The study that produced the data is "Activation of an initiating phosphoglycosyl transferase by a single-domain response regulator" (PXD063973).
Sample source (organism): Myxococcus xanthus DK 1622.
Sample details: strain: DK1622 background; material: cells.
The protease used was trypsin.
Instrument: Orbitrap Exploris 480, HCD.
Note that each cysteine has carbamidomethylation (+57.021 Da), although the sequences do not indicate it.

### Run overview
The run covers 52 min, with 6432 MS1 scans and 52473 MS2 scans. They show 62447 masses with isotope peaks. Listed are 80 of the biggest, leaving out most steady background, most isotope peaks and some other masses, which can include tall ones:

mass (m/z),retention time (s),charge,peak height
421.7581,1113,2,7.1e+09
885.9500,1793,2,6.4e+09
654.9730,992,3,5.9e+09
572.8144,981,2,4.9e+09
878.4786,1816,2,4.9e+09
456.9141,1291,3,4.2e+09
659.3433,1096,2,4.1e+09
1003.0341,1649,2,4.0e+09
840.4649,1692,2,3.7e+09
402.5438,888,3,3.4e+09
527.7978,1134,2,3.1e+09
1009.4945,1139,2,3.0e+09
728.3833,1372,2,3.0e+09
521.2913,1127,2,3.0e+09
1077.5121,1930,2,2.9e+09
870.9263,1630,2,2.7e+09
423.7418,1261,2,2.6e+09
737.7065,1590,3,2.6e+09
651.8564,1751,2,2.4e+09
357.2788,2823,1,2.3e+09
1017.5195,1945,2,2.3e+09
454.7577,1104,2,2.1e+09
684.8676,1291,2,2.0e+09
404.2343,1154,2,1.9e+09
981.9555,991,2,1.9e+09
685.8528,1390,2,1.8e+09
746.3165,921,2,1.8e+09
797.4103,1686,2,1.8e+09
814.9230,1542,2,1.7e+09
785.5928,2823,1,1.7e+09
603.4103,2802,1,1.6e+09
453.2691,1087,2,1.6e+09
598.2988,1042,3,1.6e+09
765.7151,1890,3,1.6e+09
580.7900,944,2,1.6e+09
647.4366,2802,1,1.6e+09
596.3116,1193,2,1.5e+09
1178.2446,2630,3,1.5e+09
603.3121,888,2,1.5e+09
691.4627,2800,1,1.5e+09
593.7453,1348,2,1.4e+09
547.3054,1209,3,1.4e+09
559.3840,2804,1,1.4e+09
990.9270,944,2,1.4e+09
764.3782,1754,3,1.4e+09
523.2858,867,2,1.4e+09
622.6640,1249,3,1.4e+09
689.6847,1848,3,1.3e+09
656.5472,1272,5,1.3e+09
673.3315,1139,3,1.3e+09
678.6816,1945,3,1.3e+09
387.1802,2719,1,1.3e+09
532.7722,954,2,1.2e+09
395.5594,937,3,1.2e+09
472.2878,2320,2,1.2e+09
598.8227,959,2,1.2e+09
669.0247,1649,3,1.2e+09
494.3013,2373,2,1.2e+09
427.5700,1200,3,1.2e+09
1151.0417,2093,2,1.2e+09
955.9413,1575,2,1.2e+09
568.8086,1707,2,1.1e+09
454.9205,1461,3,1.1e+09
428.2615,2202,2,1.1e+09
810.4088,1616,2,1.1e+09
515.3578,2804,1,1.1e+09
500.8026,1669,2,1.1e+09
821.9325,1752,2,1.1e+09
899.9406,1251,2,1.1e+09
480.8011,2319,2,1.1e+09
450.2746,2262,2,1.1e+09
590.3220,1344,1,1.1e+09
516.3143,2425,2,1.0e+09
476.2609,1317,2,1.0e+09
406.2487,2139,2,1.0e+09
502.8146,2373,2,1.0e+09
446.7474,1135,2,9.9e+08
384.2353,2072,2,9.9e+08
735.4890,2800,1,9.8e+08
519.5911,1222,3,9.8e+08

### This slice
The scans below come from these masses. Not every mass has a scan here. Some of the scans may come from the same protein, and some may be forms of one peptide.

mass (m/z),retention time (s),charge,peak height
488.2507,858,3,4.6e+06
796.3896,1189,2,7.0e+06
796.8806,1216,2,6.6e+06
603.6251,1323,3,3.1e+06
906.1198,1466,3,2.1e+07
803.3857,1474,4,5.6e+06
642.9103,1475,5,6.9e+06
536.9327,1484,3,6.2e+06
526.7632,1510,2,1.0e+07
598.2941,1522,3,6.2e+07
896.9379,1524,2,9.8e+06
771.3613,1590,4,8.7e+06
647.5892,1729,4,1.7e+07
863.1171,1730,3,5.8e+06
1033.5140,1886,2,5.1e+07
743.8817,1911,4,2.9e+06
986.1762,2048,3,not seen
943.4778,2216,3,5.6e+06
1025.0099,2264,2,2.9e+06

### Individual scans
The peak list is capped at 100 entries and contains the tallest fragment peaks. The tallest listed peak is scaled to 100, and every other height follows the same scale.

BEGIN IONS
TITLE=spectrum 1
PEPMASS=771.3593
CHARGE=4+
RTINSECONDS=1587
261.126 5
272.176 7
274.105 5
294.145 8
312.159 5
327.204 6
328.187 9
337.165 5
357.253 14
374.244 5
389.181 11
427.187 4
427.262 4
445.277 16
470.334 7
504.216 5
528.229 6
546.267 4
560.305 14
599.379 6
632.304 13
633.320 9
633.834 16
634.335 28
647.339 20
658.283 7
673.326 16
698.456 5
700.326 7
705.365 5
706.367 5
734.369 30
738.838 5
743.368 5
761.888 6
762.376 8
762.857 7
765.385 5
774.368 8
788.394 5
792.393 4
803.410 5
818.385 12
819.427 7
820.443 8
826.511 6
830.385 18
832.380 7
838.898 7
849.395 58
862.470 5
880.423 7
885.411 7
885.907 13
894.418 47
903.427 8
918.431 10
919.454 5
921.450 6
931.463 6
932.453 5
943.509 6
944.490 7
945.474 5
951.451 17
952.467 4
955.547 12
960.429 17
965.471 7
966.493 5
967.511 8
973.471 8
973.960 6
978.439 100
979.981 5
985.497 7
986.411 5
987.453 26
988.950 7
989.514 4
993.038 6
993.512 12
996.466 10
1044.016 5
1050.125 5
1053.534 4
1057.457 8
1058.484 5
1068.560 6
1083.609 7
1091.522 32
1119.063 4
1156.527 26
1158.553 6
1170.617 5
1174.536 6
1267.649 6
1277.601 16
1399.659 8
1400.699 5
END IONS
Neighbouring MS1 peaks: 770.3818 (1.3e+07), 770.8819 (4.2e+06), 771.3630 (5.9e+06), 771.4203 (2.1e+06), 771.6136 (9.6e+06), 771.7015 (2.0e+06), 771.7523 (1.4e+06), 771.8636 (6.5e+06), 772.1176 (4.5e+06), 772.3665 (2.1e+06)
Assignment: ETVDTYHGTAVKDPYQWLEDSSDAQVK [probable, 90%]
From: prolyl oligopeptidase (MXAN_3129, Q1D7P1)
Peak labels:
int. PY	261.126
int. SDA	274.105
b3-18	312.159
y3	374.244
int. PYQ	389.181
b4-18	427.187
y4	445.277
b5-18	528.229
y10^2	546.267
y5	560.305
y6	647.339
b13-18^2	700.326
y7	734.369
b15-18^2	830.385
y8-17	832.380
y8	849.395
b16-18^2	894.418
b16^2	903.427
y24^3	918.431
y25^3	951.451
y9-18	960.429
y9	978.439
b9-18	986.411
b17-18^2	987.453
b17^2	996.466
b10-18	1057.457
y10	1091.522
b11-18	1156.527
b11	1174.536
y11	1277.601
b13-18	1399.659

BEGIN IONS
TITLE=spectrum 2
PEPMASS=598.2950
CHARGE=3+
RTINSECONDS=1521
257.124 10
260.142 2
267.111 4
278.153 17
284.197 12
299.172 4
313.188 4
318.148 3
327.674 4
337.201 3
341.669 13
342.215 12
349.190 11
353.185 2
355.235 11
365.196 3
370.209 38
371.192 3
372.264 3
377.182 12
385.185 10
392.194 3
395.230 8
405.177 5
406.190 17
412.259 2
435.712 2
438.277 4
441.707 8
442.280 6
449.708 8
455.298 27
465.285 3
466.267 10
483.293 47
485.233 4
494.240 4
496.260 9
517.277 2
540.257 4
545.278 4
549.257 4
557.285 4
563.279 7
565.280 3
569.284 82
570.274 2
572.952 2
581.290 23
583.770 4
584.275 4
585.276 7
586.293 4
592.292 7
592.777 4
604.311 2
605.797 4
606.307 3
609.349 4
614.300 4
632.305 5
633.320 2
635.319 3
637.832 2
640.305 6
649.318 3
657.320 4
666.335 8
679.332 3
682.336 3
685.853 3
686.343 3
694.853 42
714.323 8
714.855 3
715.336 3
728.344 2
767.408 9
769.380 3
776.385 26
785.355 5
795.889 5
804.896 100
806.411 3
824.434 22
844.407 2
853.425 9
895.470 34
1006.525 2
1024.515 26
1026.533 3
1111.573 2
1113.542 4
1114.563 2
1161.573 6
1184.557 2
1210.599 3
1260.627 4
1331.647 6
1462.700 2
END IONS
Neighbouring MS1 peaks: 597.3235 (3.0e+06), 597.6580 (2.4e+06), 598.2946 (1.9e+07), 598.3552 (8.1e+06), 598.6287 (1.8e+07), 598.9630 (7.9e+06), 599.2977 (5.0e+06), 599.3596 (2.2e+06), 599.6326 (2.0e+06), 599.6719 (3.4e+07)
Assignment: SPGYGGLHEAGGTLFAMK [confident, 99%]
From: prolyl oligopeptidase (MXAN_3129, Q1D7P1)
Peak labels:
y2-18	260.142
int. HE	267.111
y2	278.153
y3	349.190
int. GGLH	365.196
a4	377.182
b8^2	385.185
b4	405.177
b9^2	449.708
y4	496.260
y17^3	569.284
y11^2	581.290
b13-18^2	583.770
b13-18^2+i	584.275
parent-18^3	592.292
b13^2	592.777
a7	604.311
y5	609.349
b7-18	614.300
b7	632.305
y12^2	637.832
b14-18^2	640.305
b14^2	649.318
y14-18^2	685.853
y14-17^2	686.343
y14^2	694.853
y7	767.408
y15^2	776.385
y16-18^2	795.889
y16^2	804.896
y8	824.434
y17^2	853.425
y9	895.470
y10	1024.515
y11	1161.573

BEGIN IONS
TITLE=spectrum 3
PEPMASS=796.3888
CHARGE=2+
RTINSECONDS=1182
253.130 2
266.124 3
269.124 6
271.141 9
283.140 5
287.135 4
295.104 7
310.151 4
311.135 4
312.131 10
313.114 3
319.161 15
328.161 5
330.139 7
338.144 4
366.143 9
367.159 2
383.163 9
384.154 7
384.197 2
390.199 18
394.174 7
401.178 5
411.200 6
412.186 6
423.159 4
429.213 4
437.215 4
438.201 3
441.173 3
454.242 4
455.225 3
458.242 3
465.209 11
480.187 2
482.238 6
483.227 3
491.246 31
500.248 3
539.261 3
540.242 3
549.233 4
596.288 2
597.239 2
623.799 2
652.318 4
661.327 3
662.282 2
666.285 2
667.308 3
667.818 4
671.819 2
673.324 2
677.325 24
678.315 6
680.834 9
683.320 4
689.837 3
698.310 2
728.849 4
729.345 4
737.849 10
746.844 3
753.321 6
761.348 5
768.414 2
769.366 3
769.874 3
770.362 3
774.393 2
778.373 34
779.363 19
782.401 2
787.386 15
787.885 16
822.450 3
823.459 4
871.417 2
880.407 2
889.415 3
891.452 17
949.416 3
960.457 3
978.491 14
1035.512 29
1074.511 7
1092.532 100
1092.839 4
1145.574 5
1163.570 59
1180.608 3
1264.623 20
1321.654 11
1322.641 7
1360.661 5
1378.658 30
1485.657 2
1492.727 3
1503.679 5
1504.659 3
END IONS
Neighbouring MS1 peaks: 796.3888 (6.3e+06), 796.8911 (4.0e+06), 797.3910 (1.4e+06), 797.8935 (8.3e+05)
Assignment: VNGGTAGGSLTWTADGK [confident, 98%]
From: prolyl oligopeptidase (MXAN_3129, Q1D7P1)
Peak labels:
b3-18	253.130
b3	271.141
int. GGTA	287.135
b4-18	310.151
b4-17	311.135
y3	319.161
b4	328.161
int. NGGT	330.139
y4	390.199
b5-18	411.200
b5-17	412.186
b5	429.213
b6-18	482.238
b6-17	483.227
y5	491.246
b6	500.248
b7-18	539.261
b7-17	540.242
y14-18^2	652.318
y14^2	661.327
y6	677.325
y15-18^2	680.834
b9-18	683.320
y15^2	689.837
y16-18^2	737.849
y7-17	761.348
y7	778.373
parent-18^2	787.386
parent-17^2	787.885
y8	891.452
y9	978.491
y10	1035.512
y11-18	1074.511
y11	1092.532
y12-18	1145.574
y12	1163.570
y13	1264.623
y14	1321.654
y15-18	1360.661
y15	1378.658

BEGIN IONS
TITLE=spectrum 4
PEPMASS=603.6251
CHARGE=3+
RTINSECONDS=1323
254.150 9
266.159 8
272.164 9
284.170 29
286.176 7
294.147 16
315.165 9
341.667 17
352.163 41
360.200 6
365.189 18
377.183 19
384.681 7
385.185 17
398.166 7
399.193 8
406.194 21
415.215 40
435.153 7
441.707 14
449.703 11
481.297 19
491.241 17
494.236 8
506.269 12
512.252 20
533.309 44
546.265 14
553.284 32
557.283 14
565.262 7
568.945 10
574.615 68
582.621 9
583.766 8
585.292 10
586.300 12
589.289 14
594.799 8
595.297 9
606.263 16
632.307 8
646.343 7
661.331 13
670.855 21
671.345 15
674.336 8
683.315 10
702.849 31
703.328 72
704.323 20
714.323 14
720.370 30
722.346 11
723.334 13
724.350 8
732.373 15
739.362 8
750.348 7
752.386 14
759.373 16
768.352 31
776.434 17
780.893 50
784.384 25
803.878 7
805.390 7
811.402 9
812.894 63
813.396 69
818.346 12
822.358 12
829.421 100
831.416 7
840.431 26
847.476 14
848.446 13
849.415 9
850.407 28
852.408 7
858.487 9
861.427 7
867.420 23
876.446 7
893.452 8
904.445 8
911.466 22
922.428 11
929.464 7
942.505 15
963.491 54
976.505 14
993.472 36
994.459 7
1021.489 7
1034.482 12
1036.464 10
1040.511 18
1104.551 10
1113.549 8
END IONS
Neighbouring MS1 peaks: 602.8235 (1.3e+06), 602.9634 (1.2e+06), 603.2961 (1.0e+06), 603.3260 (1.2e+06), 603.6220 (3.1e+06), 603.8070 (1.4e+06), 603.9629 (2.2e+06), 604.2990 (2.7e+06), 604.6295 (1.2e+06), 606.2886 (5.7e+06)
Relative to scan 2, the neutral mass is about 15.99 Da heavier. Shared peaks include that scan's b7, b8^2 and b9^2. Moved by the same mass: scan 2's y2 to 294.147, y3 to 365.189, y4 to 512.252, y8 to 840.431, y9 to 911.466.
Assignment: SPGYGGLHEAGGTLFAM[+15.9949]K [confident, 99%]
From: prolyl oligopeptidase (MXAN_3129, Q1D7P1)
Peak labels:
y2	294.147
y3	365.189
b8^2	385.185
b9^2	449.703
y4	512.252
y17^3	574.615
b13-18^2	583.766
y11^2	589.289
b7	632.307
y14-64^2	670.855
y13^2	674.336
y14^2	702.849
y15-64^2	752.386
y8-64	776.434
y16-64^2	780.893
y15^2	784.384
y16-18^2	803.878
y16^2	812.894
y16^2+i	813.396
y17-64^2	829.421
y8	840.431
y17-18^2	852.408
y17^2	861.427
y9-18	893.452
y9	911.466
y10-64	976.505
y10	1040.511
Likely interfering peptide: LKSVELTSMDPDMQGR [z=3] - y3 360.200, y4 491.241, y5 606.263, y7 818.346

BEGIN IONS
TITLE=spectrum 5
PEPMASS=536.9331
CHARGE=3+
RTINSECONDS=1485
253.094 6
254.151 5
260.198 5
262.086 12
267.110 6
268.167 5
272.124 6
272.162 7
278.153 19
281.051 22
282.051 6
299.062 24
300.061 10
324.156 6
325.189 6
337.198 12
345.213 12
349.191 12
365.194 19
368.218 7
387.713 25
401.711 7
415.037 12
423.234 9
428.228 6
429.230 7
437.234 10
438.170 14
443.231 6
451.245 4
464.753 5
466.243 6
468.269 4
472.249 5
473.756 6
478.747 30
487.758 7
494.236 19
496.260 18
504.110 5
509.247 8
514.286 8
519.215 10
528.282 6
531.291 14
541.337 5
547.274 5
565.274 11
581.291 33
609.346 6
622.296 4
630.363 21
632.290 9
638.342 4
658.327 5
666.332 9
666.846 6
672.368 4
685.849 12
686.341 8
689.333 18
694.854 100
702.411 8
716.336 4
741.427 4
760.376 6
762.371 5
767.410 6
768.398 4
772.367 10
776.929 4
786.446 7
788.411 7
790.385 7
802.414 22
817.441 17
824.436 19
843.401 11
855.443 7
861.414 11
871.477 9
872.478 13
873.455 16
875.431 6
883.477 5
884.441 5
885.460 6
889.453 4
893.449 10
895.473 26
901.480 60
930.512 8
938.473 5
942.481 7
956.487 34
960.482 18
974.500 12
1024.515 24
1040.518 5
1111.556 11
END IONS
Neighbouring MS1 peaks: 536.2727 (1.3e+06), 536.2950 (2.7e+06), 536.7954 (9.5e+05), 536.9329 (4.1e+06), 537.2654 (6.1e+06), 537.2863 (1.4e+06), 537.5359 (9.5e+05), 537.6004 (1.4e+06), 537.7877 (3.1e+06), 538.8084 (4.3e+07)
Compared with scan 2, this peptide measures about 184.09 Da lighter. The peaks in common include that scan's y4, y5, y7, y8, y9, y10, y11^2 and y14^2.
Assignment: GYGGLHEAGGTLFAMK [confident, 99%]
From: prolyl oligopeptidase (MXAN_3129, Q1D7P1)
Peak labels:
int. GTL-18	254.151
int. GTL	272.162
y2	278.153
y3	349.191
int. GGLH	365.194
y4	496.260
y11^2	581.291
y5	609.346
y14-18^2	685.849
y14-17^2	686.341
y14^2	694.854
y7	767.410
y8	824.436
y9	895.473
y10	1024.515

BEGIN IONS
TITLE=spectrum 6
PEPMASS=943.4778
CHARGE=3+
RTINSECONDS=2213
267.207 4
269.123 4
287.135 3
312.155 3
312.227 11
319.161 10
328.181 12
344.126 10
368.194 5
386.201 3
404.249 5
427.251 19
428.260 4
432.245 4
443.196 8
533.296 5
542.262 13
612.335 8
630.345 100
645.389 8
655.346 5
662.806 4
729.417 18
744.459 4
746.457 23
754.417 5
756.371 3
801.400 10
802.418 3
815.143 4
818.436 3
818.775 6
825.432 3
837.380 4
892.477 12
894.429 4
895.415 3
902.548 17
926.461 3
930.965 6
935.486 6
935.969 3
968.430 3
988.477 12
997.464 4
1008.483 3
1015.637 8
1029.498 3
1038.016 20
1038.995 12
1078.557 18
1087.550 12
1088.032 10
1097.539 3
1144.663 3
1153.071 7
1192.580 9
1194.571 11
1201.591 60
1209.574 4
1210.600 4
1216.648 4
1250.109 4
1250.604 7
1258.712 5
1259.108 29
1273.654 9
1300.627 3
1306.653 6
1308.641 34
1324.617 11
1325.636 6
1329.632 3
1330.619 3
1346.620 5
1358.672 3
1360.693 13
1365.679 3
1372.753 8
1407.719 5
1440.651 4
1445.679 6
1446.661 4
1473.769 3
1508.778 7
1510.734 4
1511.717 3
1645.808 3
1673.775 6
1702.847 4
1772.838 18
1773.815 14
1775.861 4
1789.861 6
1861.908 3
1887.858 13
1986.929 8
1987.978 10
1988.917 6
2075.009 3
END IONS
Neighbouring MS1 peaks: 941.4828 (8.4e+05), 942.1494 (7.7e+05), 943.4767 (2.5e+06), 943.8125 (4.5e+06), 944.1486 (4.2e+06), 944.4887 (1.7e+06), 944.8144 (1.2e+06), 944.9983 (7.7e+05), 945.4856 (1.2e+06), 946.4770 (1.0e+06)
Assignment: VLVDPMVVDASGHTTIDWYVPTLDGK [confident, 99%]
From: prolyl oligopeptidase (MXAN_3129, Q1D7P1)
Peak labels:
int. VDP	312.155
b3	312.227
y3	319.161
int. DPM	344.126
b4	427.251
y4	432.245
int. VDPM	443.196
y5	533.296
int. PMVVD	542.262
y6-18	612.335
y6	630.345
b6	655.346
y7	729.417
b7	754.417
b16^2	818.436
y8	892.477
y17^2	930.965
y18^2	988.477
y19-17^2	1029.498
y19^2	1038.016
y9	1078.557
y20^2	1087.550
y21^2	1153.071
y22-18^2	1192.580
y22^2	1201.591
y23-18^2	1250.109
y23-17^2	1250.604
y23^2	1259.108
y11	1306.653
y24^2	1308.641
y12	1407.719
y13	1508.778
y14	1645.808
y15	1702.847
y16-17	1772.838
y16	1789.861
y19	2075.009
Likely interfering peptide: ANTVIGSSIVIDGEISGDEDLVIQGTVK [z=3] - b3 287.135, y4 404.249, y7 744.459, y11 1216.648, y13 1360.693

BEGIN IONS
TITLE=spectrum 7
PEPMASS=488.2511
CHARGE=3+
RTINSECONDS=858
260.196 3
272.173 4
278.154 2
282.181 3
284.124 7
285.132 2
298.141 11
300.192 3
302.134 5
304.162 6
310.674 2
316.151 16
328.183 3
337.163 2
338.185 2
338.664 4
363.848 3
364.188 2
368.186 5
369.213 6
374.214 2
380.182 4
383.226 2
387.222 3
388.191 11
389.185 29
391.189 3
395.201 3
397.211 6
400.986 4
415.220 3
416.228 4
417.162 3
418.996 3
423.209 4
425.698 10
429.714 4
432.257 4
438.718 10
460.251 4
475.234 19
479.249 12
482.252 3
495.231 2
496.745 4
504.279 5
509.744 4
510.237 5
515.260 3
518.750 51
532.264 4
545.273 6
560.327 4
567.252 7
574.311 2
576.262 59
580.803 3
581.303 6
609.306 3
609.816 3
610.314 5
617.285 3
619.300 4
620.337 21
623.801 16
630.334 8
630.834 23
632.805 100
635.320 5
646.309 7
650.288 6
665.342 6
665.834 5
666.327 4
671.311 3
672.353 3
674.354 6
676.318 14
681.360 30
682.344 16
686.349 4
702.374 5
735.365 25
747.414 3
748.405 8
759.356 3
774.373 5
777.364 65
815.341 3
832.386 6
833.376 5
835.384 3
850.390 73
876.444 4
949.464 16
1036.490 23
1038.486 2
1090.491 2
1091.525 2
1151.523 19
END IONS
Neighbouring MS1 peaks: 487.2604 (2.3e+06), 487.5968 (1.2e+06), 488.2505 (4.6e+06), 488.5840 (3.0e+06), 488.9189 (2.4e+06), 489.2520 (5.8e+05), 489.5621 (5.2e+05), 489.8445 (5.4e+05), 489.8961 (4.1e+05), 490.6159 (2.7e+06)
Assignment: VVLDSVDDTSKER [confident, 99%]
From: prolyl oligopeptidase (MXAN_3129, Q1D7P1)
Peak labels:
int. DSV-18	284.124
int. LDS-18	298.141
int. DSV	302.134
y2	304.162
y5^2	310.674
int. LDS	316.151
y6^2	368.186
int. VLDS	415.220
int. DSVD	417.162
y7^2	425.698
y3	432.257
y8^2	475.234
parent-18^3	482.252
y9-18^2	509.744
y9-17^2	510.237
y9^2	518.750
y10-18^2	567.252
y10^2	576.262
y5	620.337
y11-18^2	623.801
y11^2	632.805
y12^2	682.344
y6	735.365
y7-18	832.386
y7	850.390
y8	949.464
y9	1036.490
y10	1151.523

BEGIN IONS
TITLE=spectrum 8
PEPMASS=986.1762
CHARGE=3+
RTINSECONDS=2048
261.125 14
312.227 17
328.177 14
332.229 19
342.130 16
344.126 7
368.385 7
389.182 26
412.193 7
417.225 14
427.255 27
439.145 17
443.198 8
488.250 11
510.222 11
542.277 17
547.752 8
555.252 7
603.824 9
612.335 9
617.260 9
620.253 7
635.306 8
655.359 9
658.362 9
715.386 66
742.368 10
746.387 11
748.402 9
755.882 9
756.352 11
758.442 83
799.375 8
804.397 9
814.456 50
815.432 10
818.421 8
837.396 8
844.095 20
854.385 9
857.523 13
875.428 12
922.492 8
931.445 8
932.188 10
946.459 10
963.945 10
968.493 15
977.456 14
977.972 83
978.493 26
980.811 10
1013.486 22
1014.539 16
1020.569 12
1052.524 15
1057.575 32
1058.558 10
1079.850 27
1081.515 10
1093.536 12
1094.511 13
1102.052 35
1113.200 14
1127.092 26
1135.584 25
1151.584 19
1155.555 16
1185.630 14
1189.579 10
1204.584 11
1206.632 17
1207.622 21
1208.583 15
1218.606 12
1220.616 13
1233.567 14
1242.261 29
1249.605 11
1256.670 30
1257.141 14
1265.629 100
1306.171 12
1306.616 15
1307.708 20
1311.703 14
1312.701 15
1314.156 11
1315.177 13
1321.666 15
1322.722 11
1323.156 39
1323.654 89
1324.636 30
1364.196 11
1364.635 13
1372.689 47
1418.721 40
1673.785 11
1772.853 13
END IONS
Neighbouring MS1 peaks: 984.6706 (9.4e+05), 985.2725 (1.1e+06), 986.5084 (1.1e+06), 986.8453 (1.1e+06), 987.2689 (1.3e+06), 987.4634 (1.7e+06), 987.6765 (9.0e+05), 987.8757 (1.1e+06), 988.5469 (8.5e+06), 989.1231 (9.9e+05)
Against scan 6, this peptide measures about 128.10 Da heavier. The peaks in common include that scan's b3, b4, b6 and b16^2. Shifted by that mass, divided by the ion's charge: scan 6's y6 to 758.442 (y7 here), y7 to 857.523 (y8 here), y8 to 1020.569 (y9 here), y9 to 1206.632 (y10 here), y18^2 to 1052.524 (y19^2 here).
Assignment: VLVDPMVVDASGHTTIDWYVPTLDGKK [confident, 99%]
From: prolyl oligopeptidase (MXAN_3129, Q1D7P1)
Peak labels:
b3	312.227
y3	332.229
int. DPM	344.126
b4	427.255
int. VDPM	443.198
y10^2	603.824
int. PTLDGK	612.335
b6	655.359
y7	758.442
b16^2	818.421
y8	857.523
b9	968.493
y9	1020.569
y19^2	1052.524
y20-17^2	1093.536
y20^2	1102.052
y21^2	1151.584
y10	1206.632
y22-17^2	1208.583
y23-17^2	1257.141
y23^2	1265.629
y24-18^2	1314.156
y11	1321.666
y24^2	1323.156
y24^2+i	1323.654
y25-17^2	1364.196
y25^2	1372.689
Likely interfering peptide: EGYAAAKPIILEPMMKVEVQAPEDFQGSVVGQLNQR [z=4] - y5 658.362, y6 715.386, y10 1057.575, y11 1185.630

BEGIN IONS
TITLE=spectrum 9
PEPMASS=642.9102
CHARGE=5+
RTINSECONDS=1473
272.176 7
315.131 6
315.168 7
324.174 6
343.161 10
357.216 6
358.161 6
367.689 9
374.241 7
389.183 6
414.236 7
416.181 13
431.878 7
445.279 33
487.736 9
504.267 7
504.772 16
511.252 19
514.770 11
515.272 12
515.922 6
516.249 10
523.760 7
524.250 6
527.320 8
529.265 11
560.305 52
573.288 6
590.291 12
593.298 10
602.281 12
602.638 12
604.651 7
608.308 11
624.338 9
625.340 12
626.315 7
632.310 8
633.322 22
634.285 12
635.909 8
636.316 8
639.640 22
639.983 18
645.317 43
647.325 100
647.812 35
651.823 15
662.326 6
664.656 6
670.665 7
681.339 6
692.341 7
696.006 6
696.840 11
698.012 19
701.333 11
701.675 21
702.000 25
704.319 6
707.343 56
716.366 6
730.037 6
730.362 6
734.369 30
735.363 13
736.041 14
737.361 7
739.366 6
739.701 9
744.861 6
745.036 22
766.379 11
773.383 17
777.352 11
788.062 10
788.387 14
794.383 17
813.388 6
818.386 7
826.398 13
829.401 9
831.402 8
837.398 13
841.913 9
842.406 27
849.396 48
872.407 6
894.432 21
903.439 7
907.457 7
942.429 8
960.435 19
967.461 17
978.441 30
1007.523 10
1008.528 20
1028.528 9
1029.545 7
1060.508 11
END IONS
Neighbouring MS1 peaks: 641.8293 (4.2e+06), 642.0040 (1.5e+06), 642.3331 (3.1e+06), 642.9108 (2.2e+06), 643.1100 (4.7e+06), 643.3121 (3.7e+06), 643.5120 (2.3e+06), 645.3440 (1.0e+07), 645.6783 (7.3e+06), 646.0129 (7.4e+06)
Relative to scan 1, this peptide measures about 128.11 Da heavier. Recurring here: that scan's y3, y4, y5, y7, y8 and y9. Moved by the same mass, divided by the ion's charge: that scan's b16^2 to 967.461 (b17^2 here), b17^2 to 1060.508 (b18^2 here).
Assignment: KETVDTYHGTAVKDPYQWLEDSSDAQVK [confident, 99%]
From: prolyl oligopeptidase (MXAN_3129, Q1D7P1)
Peak labels:
int. DAQ	315.131
y6-18^2	315.168
y6^2	324.174
y3-17	357.216
int. LED	358.161
y7^2	367.689
y3	374.241
int. PYQ	389.183
int. AVKD	414.236
y4	445.279
b8^2	487.736
b14^3	515.922
b9^2	516.249
y5	560.305
b5	573.288
b11^2	602.281
b16^3	602.638
b17^3	645.317
b12^2	651.823
b18^3	707.343
y7-18	716.366
y7	734.369
b19^3	745.036
b14^2	773.383
b20^3	788.062
b15-17^2	813.388
b21^3	826.398
b7	837.398
y8	849.396
b16-18^2	894.432
b16^2	903.439
y9-18	960.435
b17^2	967.461
y9	978.441
b18^2	1060.508

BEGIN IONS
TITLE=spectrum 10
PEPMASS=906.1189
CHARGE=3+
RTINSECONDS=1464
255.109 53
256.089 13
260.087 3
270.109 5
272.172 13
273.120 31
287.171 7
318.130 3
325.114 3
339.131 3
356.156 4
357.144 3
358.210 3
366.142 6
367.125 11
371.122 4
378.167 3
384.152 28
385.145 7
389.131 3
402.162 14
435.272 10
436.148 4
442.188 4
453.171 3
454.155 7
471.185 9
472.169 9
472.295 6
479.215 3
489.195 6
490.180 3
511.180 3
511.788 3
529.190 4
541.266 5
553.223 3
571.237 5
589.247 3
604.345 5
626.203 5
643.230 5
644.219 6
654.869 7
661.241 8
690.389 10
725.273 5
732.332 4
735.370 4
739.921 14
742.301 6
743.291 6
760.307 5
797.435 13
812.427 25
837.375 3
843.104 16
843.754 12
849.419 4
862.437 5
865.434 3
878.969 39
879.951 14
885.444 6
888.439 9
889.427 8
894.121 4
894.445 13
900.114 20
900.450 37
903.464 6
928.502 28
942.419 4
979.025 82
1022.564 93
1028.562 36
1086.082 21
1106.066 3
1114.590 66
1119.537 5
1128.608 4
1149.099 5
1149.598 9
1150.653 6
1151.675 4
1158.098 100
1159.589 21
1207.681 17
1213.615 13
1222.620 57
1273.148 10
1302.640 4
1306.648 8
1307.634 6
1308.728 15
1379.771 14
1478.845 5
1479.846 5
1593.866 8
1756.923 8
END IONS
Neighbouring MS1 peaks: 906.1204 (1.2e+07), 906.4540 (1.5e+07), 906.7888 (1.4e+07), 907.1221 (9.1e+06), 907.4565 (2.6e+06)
Assignment: NGTESGDVTVYDVATGKPLPNETVPR [confident, 99%]
From: prolyl oligopeptidase (MXAN_3129, Q1D7P1)
Peak labels:
b3-18	255.109
int. SGD	260.087
y2	272.172
b3	273.120
int. TGK	287.171
int. TES	318.130
int. ATGK	358.210
int. VYD	378.167
b4-18	384.152
int. ESGD	389.131
b4	402.162
b5-18	471.185
b5-17	472.169
int. TVYD	479.215
b5	489.195
y9^2	511.788
b6-17	529.190
int. PNETV	541.266
y11^2	604.345
b7-18	643.230
b7-17	644.219
y12^2	654.869
b7	661.241
y13^2	690.389
y14^2	739.921
b8-18	742.301
b8-17	743.291
b8	760.307
y15^2	797.435
y7	812.427
y16^2	878.969
parent-18^3	900.114
parent-17^3	900.450
y17^2	928.502
b10-18	942.419
y18^2	979.025
y9	1022.564
y19^2	1028.562
y20^2	1086.082
y21-17^2	1106.066
y21^2	1114.590
y22-18^2	1149.099
y22-17^2	1149.598
y10	1150.653
y22^2	1158.098
y11	1207.681
y23-18^2	1213.615
y23^2	1222.620
y24^2	1273.148
y12	1308.728
y13	1379.771
y14	1478.845
y14+i	1479.846
y15	1593.866
y16	1756.923

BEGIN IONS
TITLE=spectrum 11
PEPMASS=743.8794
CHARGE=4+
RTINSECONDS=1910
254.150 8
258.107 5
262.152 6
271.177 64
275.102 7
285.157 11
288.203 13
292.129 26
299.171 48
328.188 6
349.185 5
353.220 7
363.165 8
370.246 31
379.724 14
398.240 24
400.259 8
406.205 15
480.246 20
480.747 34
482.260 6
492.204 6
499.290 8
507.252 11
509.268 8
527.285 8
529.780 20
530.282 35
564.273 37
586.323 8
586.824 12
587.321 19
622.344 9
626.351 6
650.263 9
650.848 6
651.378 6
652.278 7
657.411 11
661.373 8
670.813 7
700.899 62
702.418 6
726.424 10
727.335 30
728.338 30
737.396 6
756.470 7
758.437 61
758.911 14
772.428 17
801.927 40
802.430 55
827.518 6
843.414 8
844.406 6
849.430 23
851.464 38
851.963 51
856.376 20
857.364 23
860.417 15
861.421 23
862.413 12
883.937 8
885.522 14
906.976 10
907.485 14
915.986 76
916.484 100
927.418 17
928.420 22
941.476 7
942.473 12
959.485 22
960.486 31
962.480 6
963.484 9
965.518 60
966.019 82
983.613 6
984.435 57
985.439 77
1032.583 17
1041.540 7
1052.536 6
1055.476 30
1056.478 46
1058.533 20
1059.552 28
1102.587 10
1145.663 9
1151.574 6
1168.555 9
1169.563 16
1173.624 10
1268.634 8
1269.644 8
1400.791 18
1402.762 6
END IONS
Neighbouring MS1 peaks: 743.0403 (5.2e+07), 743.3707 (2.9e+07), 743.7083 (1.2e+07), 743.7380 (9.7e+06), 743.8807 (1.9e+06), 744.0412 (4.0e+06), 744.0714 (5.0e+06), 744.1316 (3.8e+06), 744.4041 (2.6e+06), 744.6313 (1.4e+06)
Compared with scan 8, this peptide measures about 15.98 Da heavier. The peaks in common include scan 8's y7, y19^2 and y21^2.
Assignment: VLVDPM[+15.9949]VVDASGHTTIDWYVPTLDGKK [probable, 90%]
From: prolyl oligopeptidase (MXAN_3129, Q1D7P1)
Peak labels:
y7^2	379.724
y7	758.437
y23^3	849.430
b8-18	851.464
b17^2	883.937
y16-18^2	906.976
y16-18^2+i	907.485
y16^2	915.986
y16^2+i	916.484
y17^2	959.485
y19^2	1052.536
y21^2	1151.574
Likely interfering peptide: YQAEGTPLVVLAGAEYGTGSSR [z=3] - y2 262.152, b2 292.129, y3 349.185, b3 363.165, y4 406.205, y5 507.252, y6 564.273, y7 727.335, y8 856.376, b8 860.417, y9 927.418, y10 984.435, y11 1055.476, y12 1168.555

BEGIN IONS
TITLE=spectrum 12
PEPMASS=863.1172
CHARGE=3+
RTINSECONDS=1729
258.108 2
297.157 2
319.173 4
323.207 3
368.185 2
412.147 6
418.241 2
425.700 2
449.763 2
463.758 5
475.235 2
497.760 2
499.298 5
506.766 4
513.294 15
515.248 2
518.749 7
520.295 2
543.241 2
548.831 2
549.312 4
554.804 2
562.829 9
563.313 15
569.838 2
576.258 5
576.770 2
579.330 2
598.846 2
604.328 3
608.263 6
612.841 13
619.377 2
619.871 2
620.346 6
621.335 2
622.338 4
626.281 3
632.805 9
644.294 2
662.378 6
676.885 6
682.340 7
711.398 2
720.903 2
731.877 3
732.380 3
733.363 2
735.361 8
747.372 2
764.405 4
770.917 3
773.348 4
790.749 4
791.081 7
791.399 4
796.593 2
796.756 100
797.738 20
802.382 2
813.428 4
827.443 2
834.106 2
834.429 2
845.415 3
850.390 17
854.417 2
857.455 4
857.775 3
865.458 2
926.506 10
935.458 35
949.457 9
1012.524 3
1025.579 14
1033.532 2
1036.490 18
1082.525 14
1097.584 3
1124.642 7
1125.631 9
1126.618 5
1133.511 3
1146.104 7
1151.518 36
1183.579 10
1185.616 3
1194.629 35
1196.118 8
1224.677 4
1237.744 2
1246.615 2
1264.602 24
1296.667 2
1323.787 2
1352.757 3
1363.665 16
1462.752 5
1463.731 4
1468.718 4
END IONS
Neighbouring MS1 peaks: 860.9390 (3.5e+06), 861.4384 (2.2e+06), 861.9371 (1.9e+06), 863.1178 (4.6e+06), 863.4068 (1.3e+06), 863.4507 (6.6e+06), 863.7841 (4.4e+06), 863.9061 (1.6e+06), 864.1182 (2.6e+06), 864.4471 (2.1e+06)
Against scan 7, this peptide measures about 1124.60 Da heavier. The peaks in common include scan 7's y8, y8^2, y9, y9^2, y10, y10^2, y11^2 and y12^2.
Assignment: AQPPKQQSFLVVLDSVDDTSKER [confident, 99%]
From: prolyl oligopeptidase (MXAN_3129, Q1D7P1)
Peak labels:
b3	297.157
int. PPK	323.207
y6^2	368.185
y7^2	425.700
y8^2	475.235
b9-18^2	497.760
b9^2	506.766
y9^2	518.749
b10-17^2	554.804
b10^2	563.313
y10^2	576.258
int. PPKQQ	579.330
b11-17^2	604.328
b11^2	612.841
y5	620.346
y11^2	632.805
b12^2	662.378
y12^2	682.340
y13^2	731.877
y13^2+i	732.380
y6	735.361
y20^3	764.405
y21^3	796.756
y7	850.390
parent-17^3	857.455
b8	865.458
y8	949.457
b9	1012.524
y18^2	1033.532
y9	1036.490
y19^2	1097.584
y10-18	1133.511
y20^2	1146.104
y10	1151.518
y21-18^2	1185.616
y21^2	1194.629
b11	1224.677
y11-18	1246.615
y11	1264.602
y12	1363.665
y13	1462.752
Likely interfering peptide: EQGDLTFPTDGFVSGR [z=2] - b2 258.108, y3 319.173, y4 418.241, b5 543.241, b6 644.294, y9 935.458, y10 1082.525, y11 1183.579, y12 1296.667, y14 1468.718

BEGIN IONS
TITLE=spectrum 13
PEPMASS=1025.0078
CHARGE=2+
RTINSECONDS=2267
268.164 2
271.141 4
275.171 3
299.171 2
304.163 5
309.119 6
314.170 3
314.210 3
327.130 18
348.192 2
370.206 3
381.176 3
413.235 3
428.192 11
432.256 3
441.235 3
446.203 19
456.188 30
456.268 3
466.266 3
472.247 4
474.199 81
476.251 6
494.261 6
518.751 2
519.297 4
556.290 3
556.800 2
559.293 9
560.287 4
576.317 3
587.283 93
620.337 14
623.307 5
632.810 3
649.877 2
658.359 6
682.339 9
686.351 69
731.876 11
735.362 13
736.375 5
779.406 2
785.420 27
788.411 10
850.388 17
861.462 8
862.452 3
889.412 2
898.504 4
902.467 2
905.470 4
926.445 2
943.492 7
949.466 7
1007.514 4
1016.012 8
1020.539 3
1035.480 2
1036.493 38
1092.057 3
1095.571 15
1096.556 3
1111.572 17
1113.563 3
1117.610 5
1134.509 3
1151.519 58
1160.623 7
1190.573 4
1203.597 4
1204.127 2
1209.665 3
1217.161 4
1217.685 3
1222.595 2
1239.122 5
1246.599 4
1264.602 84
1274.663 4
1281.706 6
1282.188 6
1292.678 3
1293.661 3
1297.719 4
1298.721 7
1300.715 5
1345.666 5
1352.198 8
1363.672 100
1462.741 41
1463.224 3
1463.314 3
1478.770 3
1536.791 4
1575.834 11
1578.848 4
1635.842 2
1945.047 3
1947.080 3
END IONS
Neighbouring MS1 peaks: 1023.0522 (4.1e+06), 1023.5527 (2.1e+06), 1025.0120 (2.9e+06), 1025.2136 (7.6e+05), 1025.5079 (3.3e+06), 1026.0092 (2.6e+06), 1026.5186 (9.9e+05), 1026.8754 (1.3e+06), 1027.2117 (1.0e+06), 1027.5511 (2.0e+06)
Compared with scan 12, the neutral mass is about 538.33 Da lighter. Shared peaks include that scan's y9^2, y10, y11, y11^2, y12, y12^2, y13 and y13^2. Moved by the same mass: scan 12's b8 to 327.130 (b3 here), b9 to 474.199 (b4 here), b11 to 686.351 (b6 here).
Assignment: [-17.0265]-QQSFLVVLDSVDDTSKER [confident, 99%]
From: prolyl oligopeptidase (MXAN_3129, Q1D7P1)
Peak labels:
y2	304.163
b3-18	309.119
b3	327.130
int. SFL	348.192
y3	432.256
a4	446.203
b4-18	456.188
b4	474.199
int. QSFL	476.251
y9^2	518.751
b5	587.283
y5	620.337
y11^2	632.810
a6	658.359
y12^2	682.339
b6	686.351
y13^2	731.876
y6	735.362
y14-18^2	779.406
b7	785.420
y14^2	788.411
y7	850.388
b8	898.504
y16^2	905.470
y8	949.466
parent-18^2	1016.012
y9	1036.493
y10	1151.519
y11-18	1246.599
y11	1264.602
y12-18	1345.666
y12	1363.672
y13	1462.741
y14	1575.834

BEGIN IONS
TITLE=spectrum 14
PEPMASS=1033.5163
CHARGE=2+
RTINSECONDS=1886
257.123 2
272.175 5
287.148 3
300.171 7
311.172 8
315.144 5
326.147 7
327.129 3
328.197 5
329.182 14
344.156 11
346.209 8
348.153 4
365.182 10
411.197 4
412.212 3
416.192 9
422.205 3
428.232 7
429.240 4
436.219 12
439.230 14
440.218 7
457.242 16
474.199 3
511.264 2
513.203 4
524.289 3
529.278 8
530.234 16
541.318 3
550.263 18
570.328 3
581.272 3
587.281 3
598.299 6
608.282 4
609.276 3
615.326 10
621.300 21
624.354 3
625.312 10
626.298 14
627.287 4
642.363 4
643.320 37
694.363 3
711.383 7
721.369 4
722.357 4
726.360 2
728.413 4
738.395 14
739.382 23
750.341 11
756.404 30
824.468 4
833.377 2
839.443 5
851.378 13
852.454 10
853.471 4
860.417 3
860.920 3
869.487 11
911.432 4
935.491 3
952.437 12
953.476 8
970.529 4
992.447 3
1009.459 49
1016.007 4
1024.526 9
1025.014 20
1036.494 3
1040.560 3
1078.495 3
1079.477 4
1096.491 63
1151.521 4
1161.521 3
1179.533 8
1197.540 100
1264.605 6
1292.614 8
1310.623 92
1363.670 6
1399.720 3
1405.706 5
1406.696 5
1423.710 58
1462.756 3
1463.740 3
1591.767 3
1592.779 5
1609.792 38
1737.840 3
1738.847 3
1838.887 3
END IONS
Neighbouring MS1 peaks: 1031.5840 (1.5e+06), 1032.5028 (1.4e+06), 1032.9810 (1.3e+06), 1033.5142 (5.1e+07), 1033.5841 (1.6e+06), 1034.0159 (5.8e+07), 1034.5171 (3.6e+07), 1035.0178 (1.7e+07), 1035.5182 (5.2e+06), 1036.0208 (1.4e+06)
Assignment: QQSLFVVLDSVDDTSKER [likely, 75%]
Peak labels:
b2	257.123
b3-18	326.147
b3-17	327.129
b3	344.156
b4-18	439.230
b4-17	440.218
b4	457.242
b5-17	587.281
y7-17	833.377
parent-18^2	1024.526
parent-17^2	1025.014
y9	1036.494
y10	1151.521
y11	1264.605
y12	1363.670
y13	1462.756
y14-17	1592.779
y14	1609.792

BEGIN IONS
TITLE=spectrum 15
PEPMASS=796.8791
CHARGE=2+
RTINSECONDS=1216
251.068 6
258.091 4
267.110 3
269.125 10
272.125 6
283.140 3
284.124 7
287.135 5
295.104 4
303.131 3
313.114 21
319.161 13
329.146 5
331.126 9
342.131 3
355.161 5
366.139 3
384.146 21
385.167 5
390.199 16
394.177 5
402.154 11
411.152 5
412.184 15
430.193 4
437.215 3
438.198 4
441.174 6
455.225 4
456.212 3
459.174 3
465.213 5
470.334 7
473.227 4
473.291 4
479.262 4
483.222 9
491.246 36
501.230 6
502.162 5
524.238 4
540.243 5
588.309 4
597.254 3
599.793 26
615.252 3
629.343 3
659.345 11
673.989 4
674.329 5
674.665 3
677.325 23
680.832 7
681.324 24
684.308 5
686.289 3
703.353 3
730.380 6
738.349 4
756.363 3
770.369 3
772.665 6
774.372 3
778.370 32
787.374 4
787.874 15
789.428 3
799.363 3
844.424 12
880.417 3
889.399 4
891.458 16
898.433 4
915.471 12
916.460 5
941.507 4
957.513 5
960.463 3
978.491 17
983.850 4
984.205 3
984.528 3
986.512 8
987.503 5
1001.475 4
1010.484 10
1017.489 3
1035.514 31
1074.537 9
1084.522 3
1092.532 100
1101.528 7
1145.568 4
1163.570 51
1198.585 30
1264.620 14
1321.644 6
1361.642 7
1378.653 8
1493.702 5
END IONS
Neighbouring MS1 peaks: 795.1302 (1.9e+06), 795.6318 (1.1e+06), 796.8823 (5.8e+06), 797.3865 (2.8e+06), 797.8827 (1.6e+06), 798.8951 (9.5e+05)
Relative to scan 3, this peptide measures about 0.98 Da heavier. Shared peaks include that scan's y8, y9, y10, y11, y12, y13, y14 and y15. Shifted by that mass: that scan's b3 to 272.125, b4 to 329.146, b5 to 430.193, b6 to 501.230.
Assignment: VN[+0.9840]GGTAGGSLTWTADGK [confident, 98%]
From: prolyl oligopeptidase (MXAN_3129, Q1D7P1)
Peak labels:
b3	272.125
int. GGTA	287.135
y3	319.161
b4	329.146
int. N[+0.9840]GGT	331.126
y4	390.199
b5-18	412.184
b5	430.193
b6-18	483.222
y5	491.246
b6	501.230
b7-18	540.243
y6	677.325
y15-18^2	680.832
y15-17^2	681.324
y16-18^2	738.349
y7	778.370
parent-18^2	787.874
y8	891.458
b11-18	898.433
y9	978.491
y10	1035.514
y11	1092.532
y12-18	1145.568
y12	1163.570
y13	1264.620
y14	1321.644
y15-17	1361.642
y15	1378.653

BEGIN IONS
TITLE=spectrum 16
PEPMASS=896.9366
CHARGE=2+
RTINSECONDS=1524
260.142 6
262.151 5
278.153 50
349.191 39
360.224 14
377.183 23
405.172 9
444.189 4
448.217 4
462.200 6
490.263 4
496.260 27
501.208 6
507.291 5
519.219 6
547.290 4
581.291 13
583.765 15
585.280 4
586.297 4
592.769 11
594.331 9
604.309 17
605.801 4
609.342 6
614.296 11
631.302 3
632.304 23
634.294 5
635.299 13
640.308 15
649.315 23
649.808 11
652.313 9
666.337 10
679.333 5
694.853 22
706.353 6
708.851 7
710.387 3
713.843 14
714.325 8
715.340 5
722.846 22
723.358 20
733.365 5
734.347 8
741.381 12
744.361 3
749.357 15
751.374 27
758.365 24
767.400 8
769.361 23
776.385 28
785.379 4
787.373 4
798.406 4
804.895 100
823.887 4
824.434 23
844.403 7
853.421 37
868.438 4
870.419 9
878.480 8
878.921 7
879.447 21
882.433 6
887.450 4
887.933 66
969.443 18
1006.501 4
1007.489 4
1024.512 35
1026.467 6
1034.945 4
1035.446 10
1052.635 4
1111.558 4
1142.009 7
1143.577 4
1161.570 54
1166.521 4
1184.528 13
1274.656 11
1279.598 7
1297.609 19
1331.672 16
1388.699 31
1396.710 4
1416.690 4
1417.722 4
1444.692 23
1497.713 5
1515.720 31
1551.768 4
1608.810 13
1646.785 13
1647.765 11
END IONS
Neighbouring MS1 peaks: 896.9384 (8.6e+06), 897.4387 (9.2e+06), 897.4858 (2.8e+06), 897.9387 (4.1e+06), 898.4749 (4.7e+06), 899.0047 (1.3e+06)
Same neutral mass as scan 2, in a different charge state and at about the same time. The peaks in common include that scan's y8, y10, y11, y11^2, y14^2, y15^2, y16^2 and y17^2.
Assignment: SPGYGGLHEAGGTLFAMK [confident, 99%]
From: prolyl oligopeptidase (MXAN_3129, Q1D7P1)
Peak labels:
y2-18	260.142
y2	278.153
y3	349.191
a4	377.183
b4	405.172
b5-18	444.189
b5	462.200
y4	496.260
b6-18	501.208
b6	519.219
y11^2	581.291
b13-18^2	583.765
b13^2	592.769
a7	604.309
y5	609.342
b7-18	614.296
b7	632.304
b14-18^2	640.308
b14^2	649.315
y13^2	666.337
y14^2	694.853
y6	710.387
b15-18^2	713.843
b15^2	722.846
b16-18^2	749.357
b16^2	758.365
b8	769.361
y15^2	776.385
y16^2	804.895
b17^2	823.887
y8	824.434
y17^2	853.421
parent-18^2	887.933
b10	969.443
y10-18	1006.501
y10-17	1007.489
y10	1024.512
b11	1026.467
y11	1161.570
b13-18	1166.521
b13	1184.528
y12	1274.656
b14-18	1279.598
b14	1297.609
y13	1331.672
y14	1388.699
a15	1416.690
b15	1444.692
b16-18	1497.713
b16	1515.720
y15	1551.768

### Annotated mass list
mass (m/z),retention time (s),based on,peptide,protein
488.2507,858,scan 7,VVLDSVDDTSKER,prolyl oligopeptidase (Q1D7P1)
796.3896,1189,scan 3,VNGGTAGGSLTWTADGK,prolyl oligopeptidase (Q1D7P1)
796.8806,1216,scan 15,VN[+0.9840]GGTAGGSLTWTADGK,prolyl oligopeptidase (Q1D7P1)
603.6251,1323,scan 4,SPGYGGLHEAGGTLFAM[+15.9949]K,prolyl oligopeptidase (Q1D7P1)
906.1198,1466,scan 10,NGTESGDVTVYDVATGKPLPNETVPR,prolyl oligopeptidase (Q1D7P1)
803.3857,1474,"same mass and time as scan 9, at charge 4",KETVDTYHGTAVKDPYQWLEDSSDAQVK,prolyl oligopeptidase (Q1D7P1)
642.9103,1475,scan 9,KETVDTYHGTAVKDPYQWLEDSSDAQVK,prolyl oligopeptidase (Q1D7P1)
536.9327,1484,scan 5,GYGGLHEAGGTLFAMK,prolyl oligopeptidase (Q1D7P1)
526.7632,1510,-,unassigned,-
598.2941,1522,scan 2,SPGYGGLHEAGGTLFAMK,prolyl oligopeptidase (Q1D7P1)
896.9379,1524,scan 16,SPGYGGLHEAGGTLFAMK,prolyl oligopeptidase (Q1D7P1)
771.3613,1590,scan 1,ETVDTYHGTAVKDPYQWLEDSSDAQVK,prolyl oligopeptidase (Q1D7P1)
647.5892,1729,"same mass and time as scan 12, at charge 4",AQPPKQQSFLVVLDSVDDTSKER,prolyl oligopeptidase (Q1D7P1)
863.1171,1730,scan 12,AQPPKQQSFLVVLDSVDDTSKER,prolyl oligopeptidase (Q1D7P1)
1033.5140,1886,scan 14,QQSLFVVLDSVDDTSKER (uncertain),-
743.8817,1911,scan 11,VLVDPM[+15.9949]VVDASGHTTIDWYVPTLDGKK,prolyl oligopeptidase (Q1D7P1)
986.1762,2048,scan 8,VLVDPMVVDASGHTTIDWYVPTLDGKK,prolyl oligopeptidase (Q1D7P1)
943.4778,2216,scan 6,VLVDPMVVDASGHTTIDWYVPTLDGK,prolyl oligopeptidase (Q1D7P1)
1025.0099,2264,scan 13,[-17.0265]-QQSFLVVLDSVDDTSKER,prolyl oligopeptidase (Q1D7P1)

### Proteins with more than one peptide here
- Scans 1, 2, 3, 4, 5, 6, 7, 8, 9, 10, 11, 12, 13, 15 and 16: 11 peptides of prolyl oligopeptidase (MXAN_3129, Q1D7P1). These scans cover residues 44-71, 106-173 and 181-223 of its 735 residues.